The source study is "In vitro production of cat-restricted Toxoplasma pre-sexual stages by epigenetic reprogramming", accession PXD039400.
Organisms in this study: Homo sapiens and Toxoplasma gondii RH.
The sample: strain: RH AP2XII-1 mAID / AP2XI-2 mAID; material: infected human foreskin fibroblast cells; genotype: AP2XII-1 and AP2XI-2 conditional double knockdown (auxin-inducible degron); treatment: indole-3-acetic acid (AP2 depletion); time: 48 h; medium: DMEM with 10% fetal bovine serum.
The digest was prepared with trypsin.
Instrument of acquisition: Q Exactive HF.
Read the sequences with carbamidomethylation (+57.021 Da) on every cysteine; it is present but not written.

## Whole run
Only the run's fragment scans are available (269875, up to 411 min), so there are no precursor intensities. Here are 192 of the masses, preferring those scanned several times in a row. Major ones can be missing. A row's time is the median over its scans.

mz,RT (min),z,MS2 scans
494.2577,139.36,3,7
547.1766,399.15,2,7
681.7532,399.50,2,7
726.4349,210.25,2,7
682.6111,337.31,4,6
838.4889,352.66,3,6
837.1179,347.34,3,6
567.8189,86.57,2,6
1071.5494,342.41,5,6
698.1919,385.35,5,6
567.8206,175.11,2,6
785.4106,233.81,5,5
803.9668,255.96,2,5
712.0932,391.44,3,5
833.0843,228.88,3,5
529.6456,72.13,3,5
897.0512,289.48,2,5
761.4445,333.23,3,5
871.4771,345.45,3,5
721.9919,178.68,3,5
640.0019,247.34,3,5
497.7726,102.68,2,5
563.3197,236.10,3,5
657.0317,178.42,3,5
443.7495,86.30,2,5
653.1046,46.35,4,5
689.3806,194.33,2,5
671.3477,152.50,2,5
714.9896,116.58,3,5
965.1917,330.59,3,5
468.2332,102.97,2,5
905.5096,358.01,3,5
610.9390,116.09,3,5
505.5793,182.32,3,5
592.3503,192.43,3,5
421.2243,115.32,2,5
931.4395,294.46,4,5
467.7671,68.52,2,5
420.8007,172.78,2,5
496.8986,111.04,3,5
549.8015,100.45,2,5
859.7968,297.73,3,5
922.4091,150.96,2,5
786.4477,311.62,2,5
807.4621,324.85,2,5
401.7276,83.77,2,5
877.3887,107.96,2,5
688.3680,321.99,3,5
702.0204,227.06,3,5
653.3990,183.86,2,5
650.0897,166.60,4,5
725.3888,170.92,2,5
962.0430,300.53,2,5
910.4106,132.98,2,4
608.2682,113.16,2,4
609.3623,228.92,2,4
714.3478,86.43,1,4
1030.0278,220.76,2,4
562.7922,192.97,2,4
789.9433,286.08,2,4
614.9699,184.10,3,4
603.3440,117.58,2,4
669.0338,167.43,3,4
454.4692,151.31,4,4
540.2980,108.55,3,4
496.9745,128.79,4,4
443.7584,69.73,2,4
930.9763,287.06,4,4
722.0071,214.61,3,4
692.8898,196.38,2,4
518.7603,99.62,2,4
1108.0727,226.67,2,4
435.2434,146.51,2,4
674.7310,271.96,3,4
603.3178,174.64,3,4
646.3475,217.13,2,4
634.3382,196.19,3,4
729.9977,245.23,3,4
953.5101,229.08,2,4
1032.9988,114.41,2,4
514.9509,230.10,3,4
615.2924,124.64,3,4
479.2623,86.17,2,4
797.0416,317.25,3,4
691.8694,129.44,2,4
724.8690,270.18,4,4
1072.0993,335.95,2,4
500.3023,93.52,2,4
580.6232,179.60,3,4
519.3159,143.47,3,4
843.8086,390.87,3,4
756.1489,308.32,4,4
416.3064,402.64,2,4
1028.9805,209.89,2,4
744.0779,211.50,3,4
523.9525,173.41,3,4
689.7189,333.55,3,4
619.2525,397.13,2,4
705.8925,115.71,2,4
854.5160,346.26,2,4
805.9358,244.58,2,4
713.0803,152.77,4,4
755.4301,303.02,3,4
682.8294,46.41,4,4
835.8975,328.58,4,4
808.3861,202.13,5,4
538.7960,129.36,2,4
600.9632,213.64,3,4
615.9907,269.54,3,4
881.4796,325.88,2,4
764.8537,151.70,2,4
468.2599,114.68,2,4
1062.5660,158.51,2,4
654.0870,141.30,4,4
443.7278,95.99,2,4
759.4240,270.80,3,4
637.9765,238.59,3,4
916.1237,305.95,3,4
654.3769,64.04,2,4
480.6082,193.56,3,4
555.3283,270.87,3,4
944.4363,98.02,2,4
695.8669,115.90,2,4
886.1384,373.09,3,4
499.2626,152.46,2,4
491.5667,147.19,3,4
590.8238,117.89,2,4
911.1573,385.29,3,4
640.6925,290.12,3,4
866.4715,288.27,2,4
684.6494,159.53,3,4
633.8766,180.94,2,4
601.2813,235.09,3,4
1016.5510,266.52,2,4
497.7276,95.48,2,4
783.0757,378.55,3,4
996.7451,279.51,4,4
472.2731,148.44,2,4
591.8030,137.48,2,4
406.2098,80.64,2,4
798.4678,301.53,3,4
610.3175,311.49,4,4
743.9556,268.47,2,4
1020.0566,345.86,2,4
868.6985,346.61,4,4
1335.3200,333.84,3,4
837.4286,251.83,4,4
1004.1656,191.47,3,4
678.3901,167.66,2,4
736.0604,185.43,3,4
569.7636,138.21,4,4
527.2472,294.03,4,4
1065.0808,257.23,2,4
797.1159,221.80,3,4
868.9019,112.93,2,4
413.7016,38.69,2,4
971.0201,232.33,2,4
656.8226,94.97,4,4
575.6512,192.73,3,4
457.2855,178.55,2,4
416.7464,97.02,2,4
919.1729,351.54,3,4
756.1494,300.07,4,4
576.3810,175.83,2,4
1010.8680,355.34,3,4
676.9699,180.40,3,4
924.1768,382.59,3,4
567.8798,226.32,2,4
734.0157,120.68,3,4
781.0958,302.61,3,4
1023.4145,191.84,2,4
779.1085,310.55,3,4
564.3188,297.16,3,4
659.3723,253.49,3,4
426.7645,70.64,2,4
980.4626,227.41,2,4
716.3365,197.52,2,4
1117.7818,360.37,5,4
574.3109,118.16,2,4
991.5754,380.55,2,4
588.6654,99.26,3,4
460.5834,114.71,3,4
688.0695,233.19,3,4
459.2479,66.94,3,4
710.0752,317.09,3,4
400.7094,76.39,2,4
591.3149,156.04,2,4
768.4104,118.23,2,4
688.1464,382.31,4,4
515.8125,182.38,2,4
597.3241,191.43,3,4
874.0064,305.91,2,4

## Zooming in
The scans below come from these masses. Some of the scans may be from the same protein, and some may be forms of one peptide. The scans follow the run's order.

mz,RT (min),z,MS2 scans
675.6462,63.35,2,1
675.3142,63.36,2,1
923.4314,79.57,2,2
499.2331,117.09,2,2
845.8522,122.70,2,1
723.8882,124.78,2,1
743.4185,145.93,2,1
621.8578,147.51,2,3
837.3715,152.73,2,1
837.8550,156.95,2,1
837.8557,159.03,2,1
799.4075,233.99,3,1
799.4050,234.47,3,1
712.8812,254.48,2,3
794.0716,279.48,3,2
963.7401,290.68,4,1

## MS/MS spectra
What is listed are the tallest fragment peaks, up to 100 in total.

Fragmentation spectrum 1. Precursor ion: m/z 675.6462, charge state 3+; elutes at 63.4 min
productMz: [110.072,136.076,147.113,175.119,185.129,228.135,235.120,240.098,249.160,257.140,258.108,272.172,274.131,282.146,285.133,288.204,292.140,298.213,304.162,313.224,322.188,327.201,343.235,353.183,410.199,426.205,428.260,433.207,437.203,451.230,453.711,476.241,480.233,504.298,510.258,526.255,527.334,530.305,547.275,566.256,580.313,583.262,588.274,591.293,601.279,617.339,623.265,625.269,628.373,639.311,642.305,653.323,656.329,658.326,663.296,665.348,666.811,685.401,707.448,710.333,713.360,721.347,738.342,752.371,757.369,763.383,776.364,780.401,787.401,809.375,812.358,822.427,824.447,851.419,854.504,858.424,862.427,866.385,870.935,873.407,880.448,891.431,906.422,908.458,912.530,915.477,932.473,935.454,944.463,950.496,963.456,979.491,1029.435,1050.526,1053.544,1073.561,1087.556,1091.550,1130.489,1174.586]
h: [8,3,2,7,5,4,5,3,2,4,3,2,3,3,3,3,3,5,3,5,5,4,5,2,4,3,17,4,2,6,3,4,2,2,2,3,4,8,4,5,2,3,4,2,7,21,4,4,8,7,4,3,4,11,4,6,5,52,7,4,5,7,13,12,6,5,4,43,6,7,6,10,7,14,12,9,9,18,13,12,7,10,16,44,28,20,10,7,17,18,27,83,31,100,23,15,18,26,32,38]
Ion assignments: y1 (175.119); y2 (322.188); y3 (451.230); y4 (566.256); y6 (866.385); y7 (1029.435); y8 (1130.489); b2 (235.120); b3 (292.140); b7 (656.329); b8 (757.369); y9-H2O²⁺ (625.269); b3-H2O (274.131); b5-H2O (510.258); Imm-H (110.072); Imm-Y (136.076)
Assignment: HPGHVGATHTYNWDEFR isolated at M+1 - 0.90

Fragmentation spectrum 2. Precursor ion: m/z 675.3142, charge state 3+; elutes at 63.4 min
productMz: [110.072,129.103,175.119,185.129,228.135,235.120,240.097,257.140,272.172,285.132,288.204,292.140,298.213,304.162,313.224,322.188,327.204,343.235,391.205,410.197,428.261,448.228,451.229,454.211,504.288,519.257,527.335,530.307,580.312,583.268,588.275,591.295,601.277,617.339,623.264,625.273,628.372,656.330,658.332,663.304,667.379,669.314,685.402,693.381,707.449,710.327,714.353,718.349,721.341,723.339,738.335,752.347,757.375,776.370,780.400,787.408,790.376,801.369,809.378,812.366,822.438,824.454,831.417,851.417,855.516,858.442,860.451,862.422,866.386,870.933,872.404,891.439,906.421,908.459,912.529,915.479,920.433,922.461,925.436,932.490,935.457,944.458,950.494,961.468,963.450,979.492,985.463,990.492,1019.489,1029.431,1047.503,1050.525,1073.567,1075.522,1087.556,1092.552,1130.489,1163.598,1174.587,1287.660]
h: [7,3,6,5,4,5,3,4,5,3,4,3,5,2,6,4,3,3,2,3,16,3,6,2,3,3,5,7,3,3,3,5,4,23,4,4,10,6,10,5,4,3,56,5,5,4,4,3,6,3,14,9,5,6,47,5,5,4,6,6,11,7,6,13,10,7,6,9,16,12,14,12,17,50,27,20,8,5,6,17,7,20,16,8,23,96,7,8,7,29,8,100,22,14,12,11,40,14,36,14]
Ion assignments: y1 (175.119); y2 (322.188); y3 (451.229); y5 (752.347); y6 (866.386); y7 (1029.431); y8 (1130.489); b2 (235.120); b3 (292.140); b7 (656.330); b8 (757.375); y9-H2O²⁺ (625.273); precursor-H2O³⁺ (669.314); Imm-H (110.072)
Assignment: HPGHVGATHTYNWDEFR - 0.90
Looks chimeric with: HFGSATHLSHQELYELR, 3+, precursor 675.67. Ions: y2 (288.204); y4 (580.312); b6 (601.277); b7 (738.335); y6 (822.438); b8 (851.417); y7 (950.494); y8 (1087.556); y9 (1174.587)

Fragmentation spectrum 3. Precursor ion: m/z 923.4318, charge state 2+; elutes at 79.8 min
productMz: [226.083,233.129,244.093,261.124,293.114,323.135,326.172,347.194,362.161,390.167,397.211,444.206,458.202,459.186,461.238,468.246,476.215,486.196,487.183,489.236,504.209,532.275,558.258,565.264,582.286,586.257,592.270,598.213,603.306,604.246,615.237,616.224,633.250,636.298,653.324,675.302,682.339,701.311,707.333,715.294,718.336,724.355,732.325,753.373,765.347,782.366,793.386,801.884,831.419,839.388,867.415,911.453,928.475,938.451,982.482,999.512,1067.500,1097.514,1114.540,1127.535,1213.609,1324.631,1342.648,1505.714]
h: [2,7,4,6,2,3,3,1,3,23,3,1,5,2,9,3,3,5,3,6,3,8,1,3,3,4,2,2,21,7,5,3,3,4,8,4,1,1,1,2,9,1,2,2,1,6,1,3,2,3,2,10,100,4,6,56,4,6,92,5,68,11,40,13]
Ion assignments: y3 (347.194); y4 (461.238); y5 (532.275); y6 (603.306); y7 (718.336); y8 (831.419); y9 (928.475); y10 (999.512); y11 (1114.540); y12 (1213.609); y13 (1342.648); y14 (1505.714); y15²⁺ (801.884); b2 (244.093); b4 (504.209); b5 (633.250); b6 (732.325); y4-NH3 (444.206); y7-NH3 (701.311); y9-NH3 (911.453); y10-NH3 (982.482); y11-NH3 (1097.514); y13-H2O (1324.631); b2-H2O (226.083); b3-H2O (323.135); b4-H2O (486.196); b4-NH3 (487.183); b5-H2O (615.237); b5-NH3 (616.224); b6-NH3 (715.294); a4 (476.215); internal PY-CO (233.129); internal PY (261.124); internal YE (293.114); internal PLD (326.172); internal PYE (390.167); internal DAPL (397.211); internal PLDAA (468.246); internal PYEV (489.236); internal PLDAAN (582.286); internal PYEVDA (675.302)
Assignment: ENPYEVDAPLDAANAEK - 0.99

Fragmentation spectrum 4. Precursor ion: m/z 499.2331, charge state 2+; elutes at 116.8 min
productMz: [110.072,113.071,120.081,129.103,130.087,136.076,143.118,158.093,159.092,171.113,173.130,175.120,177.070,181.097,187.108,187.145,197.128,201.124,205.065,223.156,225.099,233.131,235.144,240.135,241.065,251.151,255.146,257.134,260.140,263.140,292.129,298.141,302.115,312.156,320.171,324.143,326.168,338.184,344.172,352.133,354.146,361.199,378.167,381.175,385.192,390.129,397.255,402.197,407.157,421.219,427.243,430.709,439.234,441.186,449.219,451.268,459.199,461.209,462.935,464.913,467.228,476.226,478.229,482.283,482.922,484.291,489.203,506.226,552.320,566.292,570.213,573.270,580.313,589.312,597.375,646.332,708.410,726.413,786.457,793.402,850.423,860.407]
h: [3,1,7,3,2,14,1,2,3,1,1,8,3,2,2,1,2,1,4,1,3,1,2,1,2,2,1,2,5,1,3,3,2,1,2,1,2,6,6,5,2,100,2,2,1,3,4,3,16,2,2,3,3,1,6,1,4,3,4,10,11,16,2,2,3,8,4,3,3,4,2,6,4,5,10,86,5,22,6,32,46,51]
Ion assignments: y1 (175.120); y2 (361.199); y3 (476.226); y4 (589.312); y5 (646.332); y6 (793.402); y7 (850.423); b2 (205.065); b3 (352.133); y1-NH3 (158.093); y2-NH3 (344.172); y3-NH3 (459.199); b6-CH4SO (573.270); a2 (177.070); internal GI-CO (143.118); internal GI (171.113); internal DW (302.115); Imm-F (120.081); Imm-W (159.092)
Assignment: M[+15.9949]GFGIDWR - 0.99
Looks chimeric with: YQDVYVELSHIK, 3+, precursor 498.59. Ions: b2 (292.129); y3 (397.255); b3 (407.157); y4 (484.291); b4 (506.226); y5 (597.375); y6 (726.413)

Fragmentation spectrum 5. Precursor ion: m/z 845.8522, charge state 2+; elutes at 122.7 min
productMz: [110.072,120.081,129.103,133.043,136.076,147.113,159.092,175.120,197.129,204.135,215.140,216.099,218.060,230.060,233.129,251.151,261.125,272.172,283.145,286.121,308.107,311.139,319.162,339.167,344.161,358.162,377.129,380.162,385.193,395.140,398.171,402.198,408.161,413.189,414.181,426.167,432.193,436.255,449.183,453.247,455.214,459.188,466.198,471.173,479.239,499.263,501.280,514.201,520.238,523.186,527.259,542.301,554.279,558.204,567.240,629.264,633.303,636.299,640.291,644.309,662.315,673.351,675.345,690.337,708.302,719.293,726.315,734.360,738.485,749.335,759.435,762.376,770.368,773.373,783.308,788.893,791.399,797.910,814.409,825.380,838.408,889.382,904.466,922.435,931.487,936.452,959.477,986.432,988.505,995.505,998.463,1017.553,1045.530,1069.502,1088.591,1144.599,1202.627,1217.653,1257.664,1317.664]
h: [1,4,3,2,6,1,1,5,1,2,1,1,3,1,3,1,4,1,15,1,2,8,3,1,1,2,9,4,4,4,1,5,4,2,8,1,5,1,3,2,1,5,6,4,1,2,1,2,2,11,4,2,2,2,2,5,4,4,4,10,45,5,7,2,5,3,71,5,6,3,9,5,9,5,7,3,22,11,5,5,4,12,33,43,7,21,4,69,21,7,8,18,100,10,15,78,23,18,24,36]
Ion assignments: y1 (147.113); y2 (204.135); y3 (319.162); y4 (466.198); y5 (629.264); y6 (726.315); y7 (889.382); y8 (986.432); b2 (311.139); b3 (471.173); b4 (558.204); y1-H2O (129.103); y4-CH4SO (402.198); y6-CH4SO (662.315); y7-CH4SO (825.380); y8-CH4SO (922.435); y9-CH4SO (1069.502); a2 (283.145); internal FCS-H2O (377.129); internal FCS (395.140); internal PYM[+15.9949] (408.161); internal PYM[+15.9949]N[+0.9840] (523.186); internal PYPYM[+15.9949]N[+0.9840] (783.308); Imm-F (120.081); Imm-C(cam) (133.043); Imm-Y (136.076)
Assignment: YFCSFPYPYM[+15.9949]N[+0.9840]GK - 0.95

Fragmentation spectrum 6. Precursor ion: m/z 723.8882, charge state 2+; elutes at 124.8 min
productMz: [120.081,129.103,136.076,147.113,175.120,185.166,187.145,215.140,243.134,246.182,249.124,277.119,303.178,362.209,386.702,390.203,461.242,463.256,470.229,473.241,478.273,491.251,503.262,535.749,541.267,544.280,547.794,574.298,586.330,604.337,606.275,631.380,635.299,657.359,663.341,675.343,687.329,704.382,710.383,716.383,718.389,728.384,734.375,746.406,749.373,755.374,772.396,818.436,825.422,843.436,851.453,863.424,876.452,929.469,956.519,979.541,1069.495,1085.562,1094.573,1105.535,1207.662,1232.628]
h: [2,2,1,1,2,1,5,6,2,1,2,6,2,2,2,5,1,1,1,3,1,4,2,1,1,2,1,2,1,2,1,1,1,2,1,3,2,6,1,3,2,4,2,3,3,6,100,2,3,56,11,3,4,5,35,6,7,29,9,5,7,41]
Ion assignments: y1 (175.120); y3 (303.178); y5 (503.262); y6 (574.298); y7 (675.343); y8 (772.396); y8²⁺ (386.702); y9 (843.436); y10 (956.519); y11 (1085.562); y12 (1232.628); b2 (215.140); b3 (362.209); b4 (491.251); b5 (604.337); y8-NH3 (755.374); y9-H2O (825.422); b4-H2O (473.241); b5-H2O (586.330); b6-H2O (657.359); a2 (187.145); a4 (463.256); internal EL (243.134); internal FE-CO (249.124); internal FE (277.119); internal IFE (390.203); internal FELA (461.242); internal PTAAE (470.229); internal PTAAEA (541.267); Imm-F (120.081)
Assignment: TIFELAPTAAEAGR - 0.99

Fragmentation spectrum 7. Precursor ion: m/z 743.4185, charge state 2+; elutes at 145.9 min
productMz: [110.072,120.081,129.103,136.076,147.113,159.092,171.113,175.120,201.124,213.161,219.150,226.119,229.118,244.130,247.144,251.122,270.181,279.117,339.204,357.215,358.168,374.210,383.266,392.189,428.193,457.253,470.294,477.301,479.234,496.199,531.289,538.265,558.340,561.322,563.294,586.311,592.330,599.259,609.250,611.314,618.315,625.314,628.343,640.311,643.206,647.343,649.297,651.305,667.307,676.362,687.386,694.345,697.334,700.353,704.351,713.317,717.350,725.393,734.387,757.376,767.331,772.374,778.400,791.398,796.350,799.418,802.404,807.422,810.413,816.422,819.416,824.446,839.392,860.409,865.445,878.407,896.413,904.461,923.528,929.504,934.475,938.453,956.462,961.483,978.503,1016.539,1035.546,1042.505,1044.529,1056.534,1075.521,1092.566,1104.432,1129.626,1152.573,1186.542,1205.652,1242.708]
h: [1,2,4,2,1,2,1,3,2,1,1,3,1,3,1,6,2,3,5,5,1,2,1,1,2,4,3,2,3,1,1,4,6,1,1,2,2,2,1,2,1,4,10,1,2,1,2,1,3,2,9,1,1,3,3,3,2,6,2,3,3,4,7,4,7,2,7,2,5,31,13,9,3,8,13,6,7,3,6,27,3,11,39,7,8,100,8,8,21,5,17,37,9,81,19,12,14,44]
Ion assignments: y1 (175.120); y3 (374.210); y5 (558.340); y6 (687.386); y7 (816.422); y8 (929.504); y9 (1016.539); y10 (1129.626); y11 (1242.708); b2 (244.130); b3 (357.215); b4 (470.294); b2-H2O (226.119); b3-H2O (339.204); internal LS (201.124)
Assignment: DKLLSIEEAIQAR - 0.99
Looks chimeric with: SGWPVPSWEPNAR, 2+, precursor 741.87. Ions: b4 (428.193); y4 (457.253); y6 (772.374); y8 (956.462)

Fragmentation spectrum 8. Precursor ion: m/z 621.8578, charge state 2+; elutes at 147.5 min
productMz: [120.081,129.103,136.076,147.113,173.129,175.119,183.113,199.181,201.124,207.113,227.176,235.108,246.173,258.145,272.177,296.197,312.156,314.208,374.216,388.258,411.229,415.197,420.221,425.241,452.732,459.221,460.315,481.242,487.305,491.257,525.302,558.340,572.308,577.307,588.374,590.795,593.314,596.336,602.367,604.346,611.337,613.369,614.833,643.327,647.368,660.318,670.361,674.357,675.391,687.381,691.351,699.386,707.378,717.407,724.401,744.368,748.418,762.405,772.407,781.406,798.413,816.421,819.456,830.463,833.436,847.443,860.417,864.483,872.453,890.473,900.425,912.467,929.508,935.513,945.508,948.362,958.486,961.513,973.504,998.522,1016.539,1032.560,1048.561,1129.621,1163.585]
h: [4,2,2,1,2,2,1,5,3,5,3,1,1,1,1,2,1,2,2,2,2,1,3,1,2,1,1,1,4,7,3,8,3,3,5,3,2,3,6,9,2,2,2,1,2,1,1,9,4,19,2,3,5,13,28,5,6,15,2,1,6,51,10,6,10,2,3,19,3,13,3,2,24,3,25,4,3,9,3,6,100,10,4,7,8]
Against scan 7, the neutral mass is about 243.12 Da lighter. The peaks in common include that scan's y1, y3, y5, y6, y7, y8, y9 and y10. Moved by the same mass: scan 7's b4 to 227.176 (b2 here).
Ion assignments: y1 (175.119); y3 (374.216); y4 (487.305); y5 (558.340); y6 (687.381); y7 (816.421); y8 (929.508); y9 (1016.539); y10 (1129.621); b2 (227.176); b3 (314.208); y6-NH3 (670.361); y7-H2O (798.413); y9-H2O (998.522); b3-H2O (296.197); a2 (199.181); internal LS-CO (173.129); internal LS-H2O (183.113); internal LS (201.124)
Assignment: LLSIEEAIQAR - 0.99

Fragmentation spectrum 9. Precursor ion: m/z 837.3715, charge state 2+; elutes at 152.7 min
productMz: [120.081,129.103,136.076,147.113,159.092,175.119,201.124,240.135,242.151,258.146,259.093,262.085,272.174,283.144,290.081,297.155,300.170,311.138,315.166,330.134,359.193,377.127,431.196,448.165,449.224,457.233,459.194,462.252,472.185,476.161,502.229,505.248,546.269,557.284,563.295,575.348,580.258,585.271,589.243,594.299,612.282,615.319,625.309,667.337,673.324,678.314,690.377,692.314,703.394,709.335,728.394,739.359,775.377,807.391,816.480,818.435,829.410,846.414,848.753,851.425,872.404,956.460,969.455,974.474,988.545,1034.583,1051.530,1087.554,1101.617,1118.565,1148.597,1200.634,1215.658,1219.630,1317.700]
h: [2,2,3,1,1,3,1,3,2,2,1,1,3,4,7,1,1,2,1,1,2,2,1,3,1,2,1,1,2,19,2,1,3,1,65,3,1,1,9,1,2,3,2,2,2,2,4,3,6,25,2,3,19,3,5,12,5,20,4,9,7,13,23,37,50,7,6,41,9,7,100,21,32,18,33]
Against scan 5, the neutral mass is about 16.96 Da lighter. Shared peaks include that scan's b2 and y1. Shifted by that mass: scan 5's y7 to 872.404, y8 to 969.455.
Ion assignments: y1 (147.113); y4 (449.224); y5 (612.282); y6 (709.335); y7 (872.404); y8 (969.455); b2 (311.138); y1-H2O (129.103); y3-H2O (300.170); y6-NH3 (692.314); a2 (283.144); Imm-F (120.081); Imm-Y (136.076)
Assignment: YFCSFPYPYMNGK - 0.70

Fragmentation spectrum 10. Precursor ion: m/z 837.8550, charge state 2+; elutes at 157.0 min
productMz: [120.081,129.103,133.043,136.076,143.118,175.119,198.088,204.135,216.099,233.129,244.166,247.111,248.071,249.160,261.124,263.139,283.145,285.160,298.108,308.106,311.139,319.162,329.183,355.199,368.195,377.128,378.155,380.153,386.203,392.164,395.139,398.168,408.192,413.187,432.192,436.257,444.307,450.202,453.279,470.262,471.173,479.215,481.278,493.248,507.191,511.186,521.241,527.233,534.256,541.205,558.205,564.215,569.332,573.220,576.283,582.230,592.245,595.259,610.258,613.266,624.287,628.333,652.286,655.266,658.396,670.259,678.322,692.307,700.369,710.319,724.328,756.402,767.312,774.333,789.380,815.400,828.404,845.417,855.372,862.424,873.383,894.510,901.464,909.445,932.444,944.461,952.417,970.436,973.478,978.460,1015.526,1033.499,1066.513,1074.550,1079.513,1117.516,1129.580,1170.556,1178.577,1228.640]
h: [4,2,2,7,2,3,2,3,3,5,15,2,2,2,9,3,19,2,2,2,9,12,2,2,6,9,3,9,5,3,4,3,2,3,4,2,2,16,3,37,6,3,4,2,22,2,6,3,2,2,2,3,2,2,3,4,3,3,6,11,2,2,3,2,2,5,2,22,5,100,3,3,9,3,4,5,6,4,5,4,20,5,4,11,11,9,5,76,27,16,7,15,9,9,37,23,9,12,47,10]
Against scan 5, this peptide measures about 15.99 Da lighter. The peaks in common include that scan's b2, b3, b4, y2 and y3. Moved by the same mass: scan 5's y4 to 450.202, y5 to 613.266, y6 to 710.319, y7 to 873.383, y8 to 970.436.
Ion assignments: y2 (204.135); y3 (319.162); y4 (450.202); y5 (613.266); y6 (710.319); y7 (873.383); y8 (970.436); b2 (311.139); b3 (471.173); b4 (558.205); y1-H2O (129.103); y4-H2O (432.192); a2 (283.145); internal FCS-H2O (377.128); internal PYM (392.164); internal FCS (395.139); internal FPY (408.192); internal PYMN[+0.9840] (507.191); internal PYPY (521.241); internal PYMN[+0.9840]G (564.215); internal PYPYM (652.286); internal PYPYMN[+0.9840] (767.312); Imm-F (120.081); Imm-C(cam) (133.043); Imm-Y (136.076)
Assignment: YFCSFPYPYMN[+0.9840]GK - 0.95

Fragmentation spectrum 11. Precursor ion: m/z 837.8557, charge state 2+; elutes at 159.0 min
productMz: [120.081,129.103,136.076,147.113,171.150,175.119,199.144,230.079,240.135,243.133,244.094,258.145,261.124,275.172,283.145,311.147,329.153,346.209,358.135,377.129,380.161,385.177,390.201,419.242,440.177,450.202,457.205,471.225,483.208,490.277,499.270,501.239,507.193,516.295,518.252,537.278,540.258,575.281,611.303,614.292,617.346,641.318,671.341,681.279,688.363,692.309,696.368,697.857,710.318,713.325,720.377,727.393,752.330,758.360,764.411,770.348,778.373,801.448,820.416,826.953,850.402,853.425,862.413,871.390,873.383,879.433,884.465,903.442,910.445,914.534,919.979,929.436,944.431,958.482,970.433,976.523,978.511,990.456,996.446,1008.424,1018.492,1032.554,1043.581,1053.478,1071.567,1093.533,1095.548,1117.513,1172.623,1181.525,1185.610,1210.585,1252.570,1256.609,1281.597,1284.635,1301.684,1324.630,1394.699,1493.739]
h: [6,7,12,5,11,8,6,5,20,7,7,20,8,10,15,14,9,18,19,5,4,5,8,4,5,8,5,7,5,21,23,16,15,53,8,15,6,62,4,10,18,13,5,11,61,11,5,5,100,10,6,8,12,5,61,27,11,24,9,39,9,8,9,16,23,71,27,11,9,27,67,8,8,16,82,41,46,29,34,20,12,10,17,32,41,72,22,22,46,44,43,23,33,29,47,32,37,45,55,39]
Same precursor as scan 10, but 2 min later. Recurring here: that scan's y4, y6, y7 and y8.
Ion assignments: y1 (147.113); y4 (450.202); y6 (710.318); y7 (873.383); y8 (970.433); y9 (1117.513); y1-H2O (129.103); a2 (283.145); Imm-F (120.081); Imm-Y (136.076)
Assignment: YFCSFPYPYMN[+0.9840]GK - 0.70

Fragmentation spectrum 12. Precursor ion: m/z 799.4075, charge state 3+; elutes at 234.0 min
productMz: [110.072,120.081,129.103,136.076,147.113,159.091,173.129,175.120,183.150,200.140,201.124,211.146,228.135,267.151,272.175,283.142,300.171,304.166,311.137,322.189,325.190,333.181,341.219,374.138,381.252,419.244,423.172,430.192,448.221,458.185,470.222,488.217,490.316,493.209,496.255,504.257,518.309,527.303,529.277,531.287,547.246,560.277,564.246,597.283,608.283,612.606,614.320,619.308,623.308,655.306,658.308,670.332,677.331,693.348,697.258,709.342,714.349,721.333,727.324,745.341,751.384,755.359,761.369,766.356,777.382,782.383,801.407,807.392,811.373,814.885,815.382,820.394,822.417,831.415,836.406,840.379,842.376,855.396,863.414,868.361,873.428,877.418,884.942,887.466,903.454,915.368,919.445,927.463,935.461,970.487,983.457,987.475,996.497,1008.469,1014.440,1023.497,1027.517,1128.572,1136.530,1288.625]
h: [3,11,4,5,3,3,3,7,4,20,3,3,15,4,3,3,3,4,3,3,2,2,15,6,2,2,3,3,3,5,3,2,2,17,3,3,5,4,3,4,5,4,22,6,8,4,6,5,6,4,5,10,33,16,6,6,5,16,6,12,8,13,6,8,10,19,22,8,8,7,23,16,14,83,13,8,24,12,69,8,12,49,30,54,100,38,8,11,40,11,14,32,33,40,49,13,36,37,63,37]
Ion assignments: y1 (147.113); y3 (333.181); y4 (493.209); y5 (564.246); y6 (677.331); y8 (887.466); y13²⁺ (745.341); y17²⁺ (935.461); b2 (228.135); b3 (341.219); b4 (527.303); y1-H2O (129.103); y11-CH4SO (1128.572); y17-CH4SO²⁺ (903.454); a2 (200.140); internal PLGL (381.252); internal PLGLH (518.309); Imm-H (110.072); Imm-W (159.091)
Assignment: NILWPLGLHCTGM[+15.9949]PILACADK - 0.99
Looks chimeric with: DHSNENFAVVFGAMGVNMETAR, 3+, precursor 799.36. Ions: y1 (175.120); b6 (697.258); y6 (721.333); y8 (877.418); b8 (915.368); y9 (1008.469)

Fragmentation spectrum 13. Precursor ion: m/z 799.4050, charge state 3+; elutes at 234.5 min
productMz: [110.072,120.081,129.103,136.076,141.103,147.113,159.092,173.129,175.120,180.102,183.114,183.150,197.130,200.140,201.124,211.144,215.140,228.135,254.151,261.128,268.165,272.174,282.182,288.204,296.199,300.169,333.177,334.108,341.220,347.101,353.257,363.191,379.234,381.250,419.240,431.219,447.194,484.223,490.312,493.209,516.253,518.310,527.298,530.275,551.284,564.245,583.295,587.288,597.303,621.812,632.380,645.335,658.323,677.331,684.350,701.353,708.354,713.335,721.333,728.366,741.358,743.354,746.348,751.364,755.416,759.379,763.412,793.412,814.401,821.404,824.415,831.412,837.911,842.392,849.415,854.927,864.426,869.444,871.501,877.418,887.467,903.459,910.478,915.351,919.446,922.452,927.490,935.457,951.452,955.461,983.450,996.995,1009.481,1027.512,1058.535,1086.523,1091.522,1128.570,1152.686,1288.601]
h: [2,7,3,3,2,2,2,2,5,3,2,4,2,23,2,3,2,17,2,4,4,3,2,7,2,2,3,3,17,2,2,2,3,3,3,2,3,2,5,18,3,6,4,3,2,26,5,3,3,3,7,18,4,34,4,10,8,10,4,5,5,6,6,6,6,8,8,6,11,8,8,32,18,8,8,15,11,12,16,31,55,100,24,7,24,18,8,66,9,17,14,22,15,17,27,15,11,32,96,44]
Same precursor as scan 12 and at about the same time. The peaks in common include scan 12's b4, y1, y3, y4, y5, y6, y8 and y17²⁺.
Ion assignments: y1 (147.113); y3 (333.177); y4 (493.209); y5 (564.245); y6 (677.331); y8 (887.467); y10 (1091.522); y17²⁺ (935.457); b2 (228.135); b3 (341.220); b4 (527.298); y1-H2O (129.103); y11-CH4SO (1128.570); y12-CH4SO (1288.601); y17-CH4SO²⁺ (903.459); a2 (200.140); internal PLG (268.165); internal CAD (347.101); internal PLGL (381.250); internal PLGLH (518.310); Imm-H (110.072); Imm-W (159.092)
Assignment: NILWPLGLHCTGM[+15.9949]PILACADK - 0.99
Looks chimeric with: LM[+15.9949]ADPAILLPEFPR, 2+, precursor 799.94. Ions: y1 (175.120); b2 (261.128); y2 (272.174); y3 (419.240); b4 (447.194); y5 (645.335); b7 (728.366); y7 (871.501); y10 (1152.686)

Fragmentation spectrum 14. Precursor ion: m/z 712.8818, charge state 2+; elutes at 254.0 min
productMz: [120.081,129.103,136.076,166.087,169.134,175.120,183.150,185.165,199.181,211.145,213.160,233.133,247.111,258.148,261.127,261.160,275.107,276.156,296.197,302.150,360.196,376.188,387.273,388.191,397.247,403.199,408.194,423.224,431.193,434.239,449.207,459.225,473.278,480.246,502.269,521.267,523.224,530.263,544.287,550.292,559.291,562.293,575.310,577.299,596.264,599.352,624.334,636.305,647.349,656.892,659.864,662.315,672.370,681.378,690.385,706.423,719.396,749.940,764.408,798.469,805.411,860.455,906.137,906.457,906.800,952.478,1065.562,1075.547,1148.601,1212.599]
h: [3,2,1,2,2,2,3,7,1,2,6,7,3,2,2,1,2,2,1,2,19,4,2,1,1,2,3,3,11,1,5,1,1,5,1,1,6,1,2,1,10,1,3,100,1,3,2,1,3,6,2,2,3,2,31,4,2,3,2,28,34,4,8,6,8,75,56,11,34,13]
Ion assignments: y2 (276.156); y3 (423.224); y4 (480.246); y5 (577.299); y6 (690.385); y7 (805.411); y8 (952.478); y9 (1065.562); y10 (1212.599); b2 (213.160); b3 (360.196); b4 (473.278); y1-H2O (129.103); y2-H2O (258.148); y5-H2O (559.291); y6-H2O (672.370); y10-CH4SO (1148.601); b3-CH4SO (296.197); a2 (185.165); internal LP-CO (183.150); internal LP (211.145); internal M[+15.9949]L-CO (233.133); internal VM[+15.9949] (247.111); internal M[+15.9949]L (261.127); internal LF (261.160); internal PGF (302.150); internal LFD (376.188); internal M[+15.9949]LF (408.194); internal PGFE (431.193); internal M[+15.9949]LFD (523.224); Imm-F (120.081)
Assignment: IVM[+15.9949]LFDLPGFEK - 0.99

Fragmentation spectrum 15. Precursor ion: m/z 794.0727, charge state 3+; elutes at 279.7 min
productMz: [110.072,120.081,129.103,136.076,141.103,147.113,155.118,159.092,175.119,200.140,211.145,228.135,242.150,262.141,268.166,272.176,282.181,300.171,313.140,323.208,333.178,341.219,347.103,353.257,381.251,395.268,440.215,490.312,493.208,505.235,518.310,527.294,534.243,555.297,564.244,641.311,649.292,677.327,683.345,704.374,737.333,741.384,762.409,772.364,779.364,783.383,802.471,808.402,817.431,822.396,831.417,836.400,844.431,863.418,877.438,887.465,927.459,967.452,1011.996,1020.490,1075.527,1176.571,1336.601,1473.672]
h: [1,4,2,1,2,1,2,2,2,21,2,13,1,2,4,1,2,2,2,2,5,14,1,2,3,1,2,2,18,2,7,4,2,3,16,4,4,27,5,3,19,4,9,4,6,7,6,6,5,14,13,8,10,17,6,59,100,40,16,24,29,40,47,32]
Against scan 13, the neutral mass is about 16.00 Da lighter. Recurring here: scan 13's b3, b4, y1, y3, y4, y5, y6 and y8. Shifted by that mass, divided by the ion's charge: that scan's y10 to 1075.527, y17²⁺ to 927.459.
Ion assignments: y1 (147.113); y2 (262.141); y3 (333.178); y4 (493.208); y5 (564.244); y6 (677.327); y8 (887.465); y10 (1075.527); y11 (1176.571); y12 (1336.601); y13 (1473.672); y13²⁺ (737.333); y15²⁺ (822.396); y17²⁺ (927.459); y18²⁺ (1020.490); b2 (228.135); b3 (341.219); b4 (527.294); y1-H2O (129.103); y18-NH3²⁺ (1011.996); b3-H2O (323.208); a2 (200.140); internal PL (211.145); internal PLG (268.166); internal LW-CO (272.176); internal LW (300.171); internal CAD (347.103); internal PLGL (381.251); internal PILA (395.268); internal PLGLH (518.310); internal PILAC (555.297); Imm-H (110.072); Imm-W (159.092)
Assignment: NILWPLGLHCTGMPILACADK - 0.99

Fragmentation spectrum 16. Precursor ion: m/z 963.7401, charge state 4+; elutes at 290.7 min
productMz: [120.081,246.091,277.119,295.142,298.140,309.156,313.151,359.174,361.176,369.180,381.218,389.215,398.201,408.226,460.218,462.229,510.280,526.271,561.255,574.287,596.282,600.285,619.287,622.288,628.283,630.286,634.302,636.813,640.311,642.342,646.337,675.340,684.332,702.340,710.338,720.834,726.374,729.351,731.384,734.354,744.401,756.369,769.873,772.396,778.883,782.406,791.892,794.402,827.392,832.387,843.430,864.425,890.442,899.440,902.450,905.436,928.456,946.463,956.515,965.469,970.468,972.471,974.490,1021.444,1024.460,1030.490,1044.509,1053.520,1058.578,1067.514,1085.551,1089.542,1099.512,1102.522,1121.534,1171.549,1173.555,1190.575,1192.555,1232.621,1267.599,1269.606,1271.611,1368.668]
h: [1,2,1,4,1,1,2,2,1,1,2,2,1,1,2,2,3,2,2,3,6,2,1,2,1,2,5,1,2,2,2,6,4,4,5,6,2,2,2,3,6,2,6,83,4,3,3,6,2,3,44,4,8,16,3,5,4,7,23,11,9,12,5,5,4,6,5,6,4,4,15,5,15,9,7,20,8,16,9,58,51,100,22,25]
Against scan 6, the neutral mass is about 2405.17 Da heavier. Recurring here: that scan's y6, y7, y8, y9, y10, y11 and y12.
Ion assignments: y6 (574.287); y7 (675.340); y8 (772.396); y9 (843.430); y10 (956.515); y11 (1085.551); y12 (1232.621); b3 (389.215); b13²⁺ (729.351); b14²⁺ (778.883); b17²⁺ (899.440); b13-NH3²⁺ (720.834); b14-H2O²⁺ (769.873); b17-H2O²⁺ (890.442); b19-H2O²⁺ (974.490); b21-H2O²⁺ (1053.520); b22-NH3²⁺ (1089.542); internal PNT (313.151); internal PASAA (398.201); internal PNTIFE (702.340); Imm-F (120.081)
Assignment: QFLDSQGSLWHSAVLGAPASAAPNTIFELAPTAAEAGR - 0.90

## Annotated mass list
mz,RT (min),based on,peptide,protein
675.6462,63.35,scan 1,HPGHVGATHTYNWDEFR isolated at M+1,Heat shock protein HSP21 (A0A0F7VA04)
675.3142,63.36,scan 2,HPGHVGATHTYNWDEFR,Heat shock protein HSP21 (A0A0F7VA04)
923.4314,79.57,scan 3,ENPYEVDAPLDAANAEK,leucine--tRNA ligase (V4ZJI5)
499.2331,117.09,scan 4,M[+15.9949]GFGIDWR,leucine--tRNA ligase (V4ZJI5)
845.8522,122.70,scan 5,YFCSFPYPYM[+15.9949]N[+0.9840]GK,leucine--tRNA ligase (V4ZJI5)
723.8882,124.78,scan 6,TIFELAPTAAEAGR,Heat shock protein HSP21 (A0A0F7VA04)
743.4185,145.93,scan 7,DKLLSIEEAIQAR,leucine--tRNA ligase (V4ZJI5)
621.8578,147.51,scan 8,LLSIEEAIQAR,leucine--tRNA ligase (V4ZJI5)
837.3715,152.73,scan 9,YFCSFPYPYMNGK (uncertain),"leucine--tRNA ligase (V4ZJI5), if the peptide is right"
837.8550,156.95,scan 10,YFCSFPYPYMN[+0.9840]GK,leucine--tRNA ligase (V4ZJI5)
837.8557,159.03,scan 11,YFCSFPYPYMN[+0.9840]GK (uncertain),"leucine--tRNA ligase (V4ZJI5), if the peptide is right"
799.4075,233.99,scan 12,NILWPLGLHCTGM[+15.9949]PILACADK,leucine--tRNA ligase (V4ZJI5)
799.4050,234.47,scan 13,NILWPLGLHCTGM[+15.9949]PILACADK,leucine--tRNA ligase (V4ZJI5)
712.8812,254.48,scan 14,IVM[+15.9949]LFDLPGFEK,Heat shock protein HSP21 (A0A0F7VA04)
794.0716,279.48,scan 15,NILWPLGLHCTGMPILACADK,leucine--tRNA ligase (V4ZJI5)
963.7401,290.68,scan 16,QFLDSQGSLWHSAVLGAPASAAPNTIFELAPTAAEAGR,Heat shock protein HSP21 (A0A0F7VA04)

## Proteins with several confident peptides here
- Scans 1, 2, 6, 14 and 16: 4 peptides of Heat shock protein HSP21 (BN1205_096720, A0A0F7VA04, Toxoplasma gondii). These scans cover residues 23-77 and 96-107 of its 195 residues.
- Scans 3, 4, 5, 7, 8, 10, 12, 13 and 15: 6 peptides of leucine--tRNA ligase (TGVEG_292080, V4ZJI5, Toxoplasma gondii). These scans cover residues 114-126, 130-146, 149-161, 186-206 and 302-309 of its 1261 residues. Scans 9 and 11 may belong here too.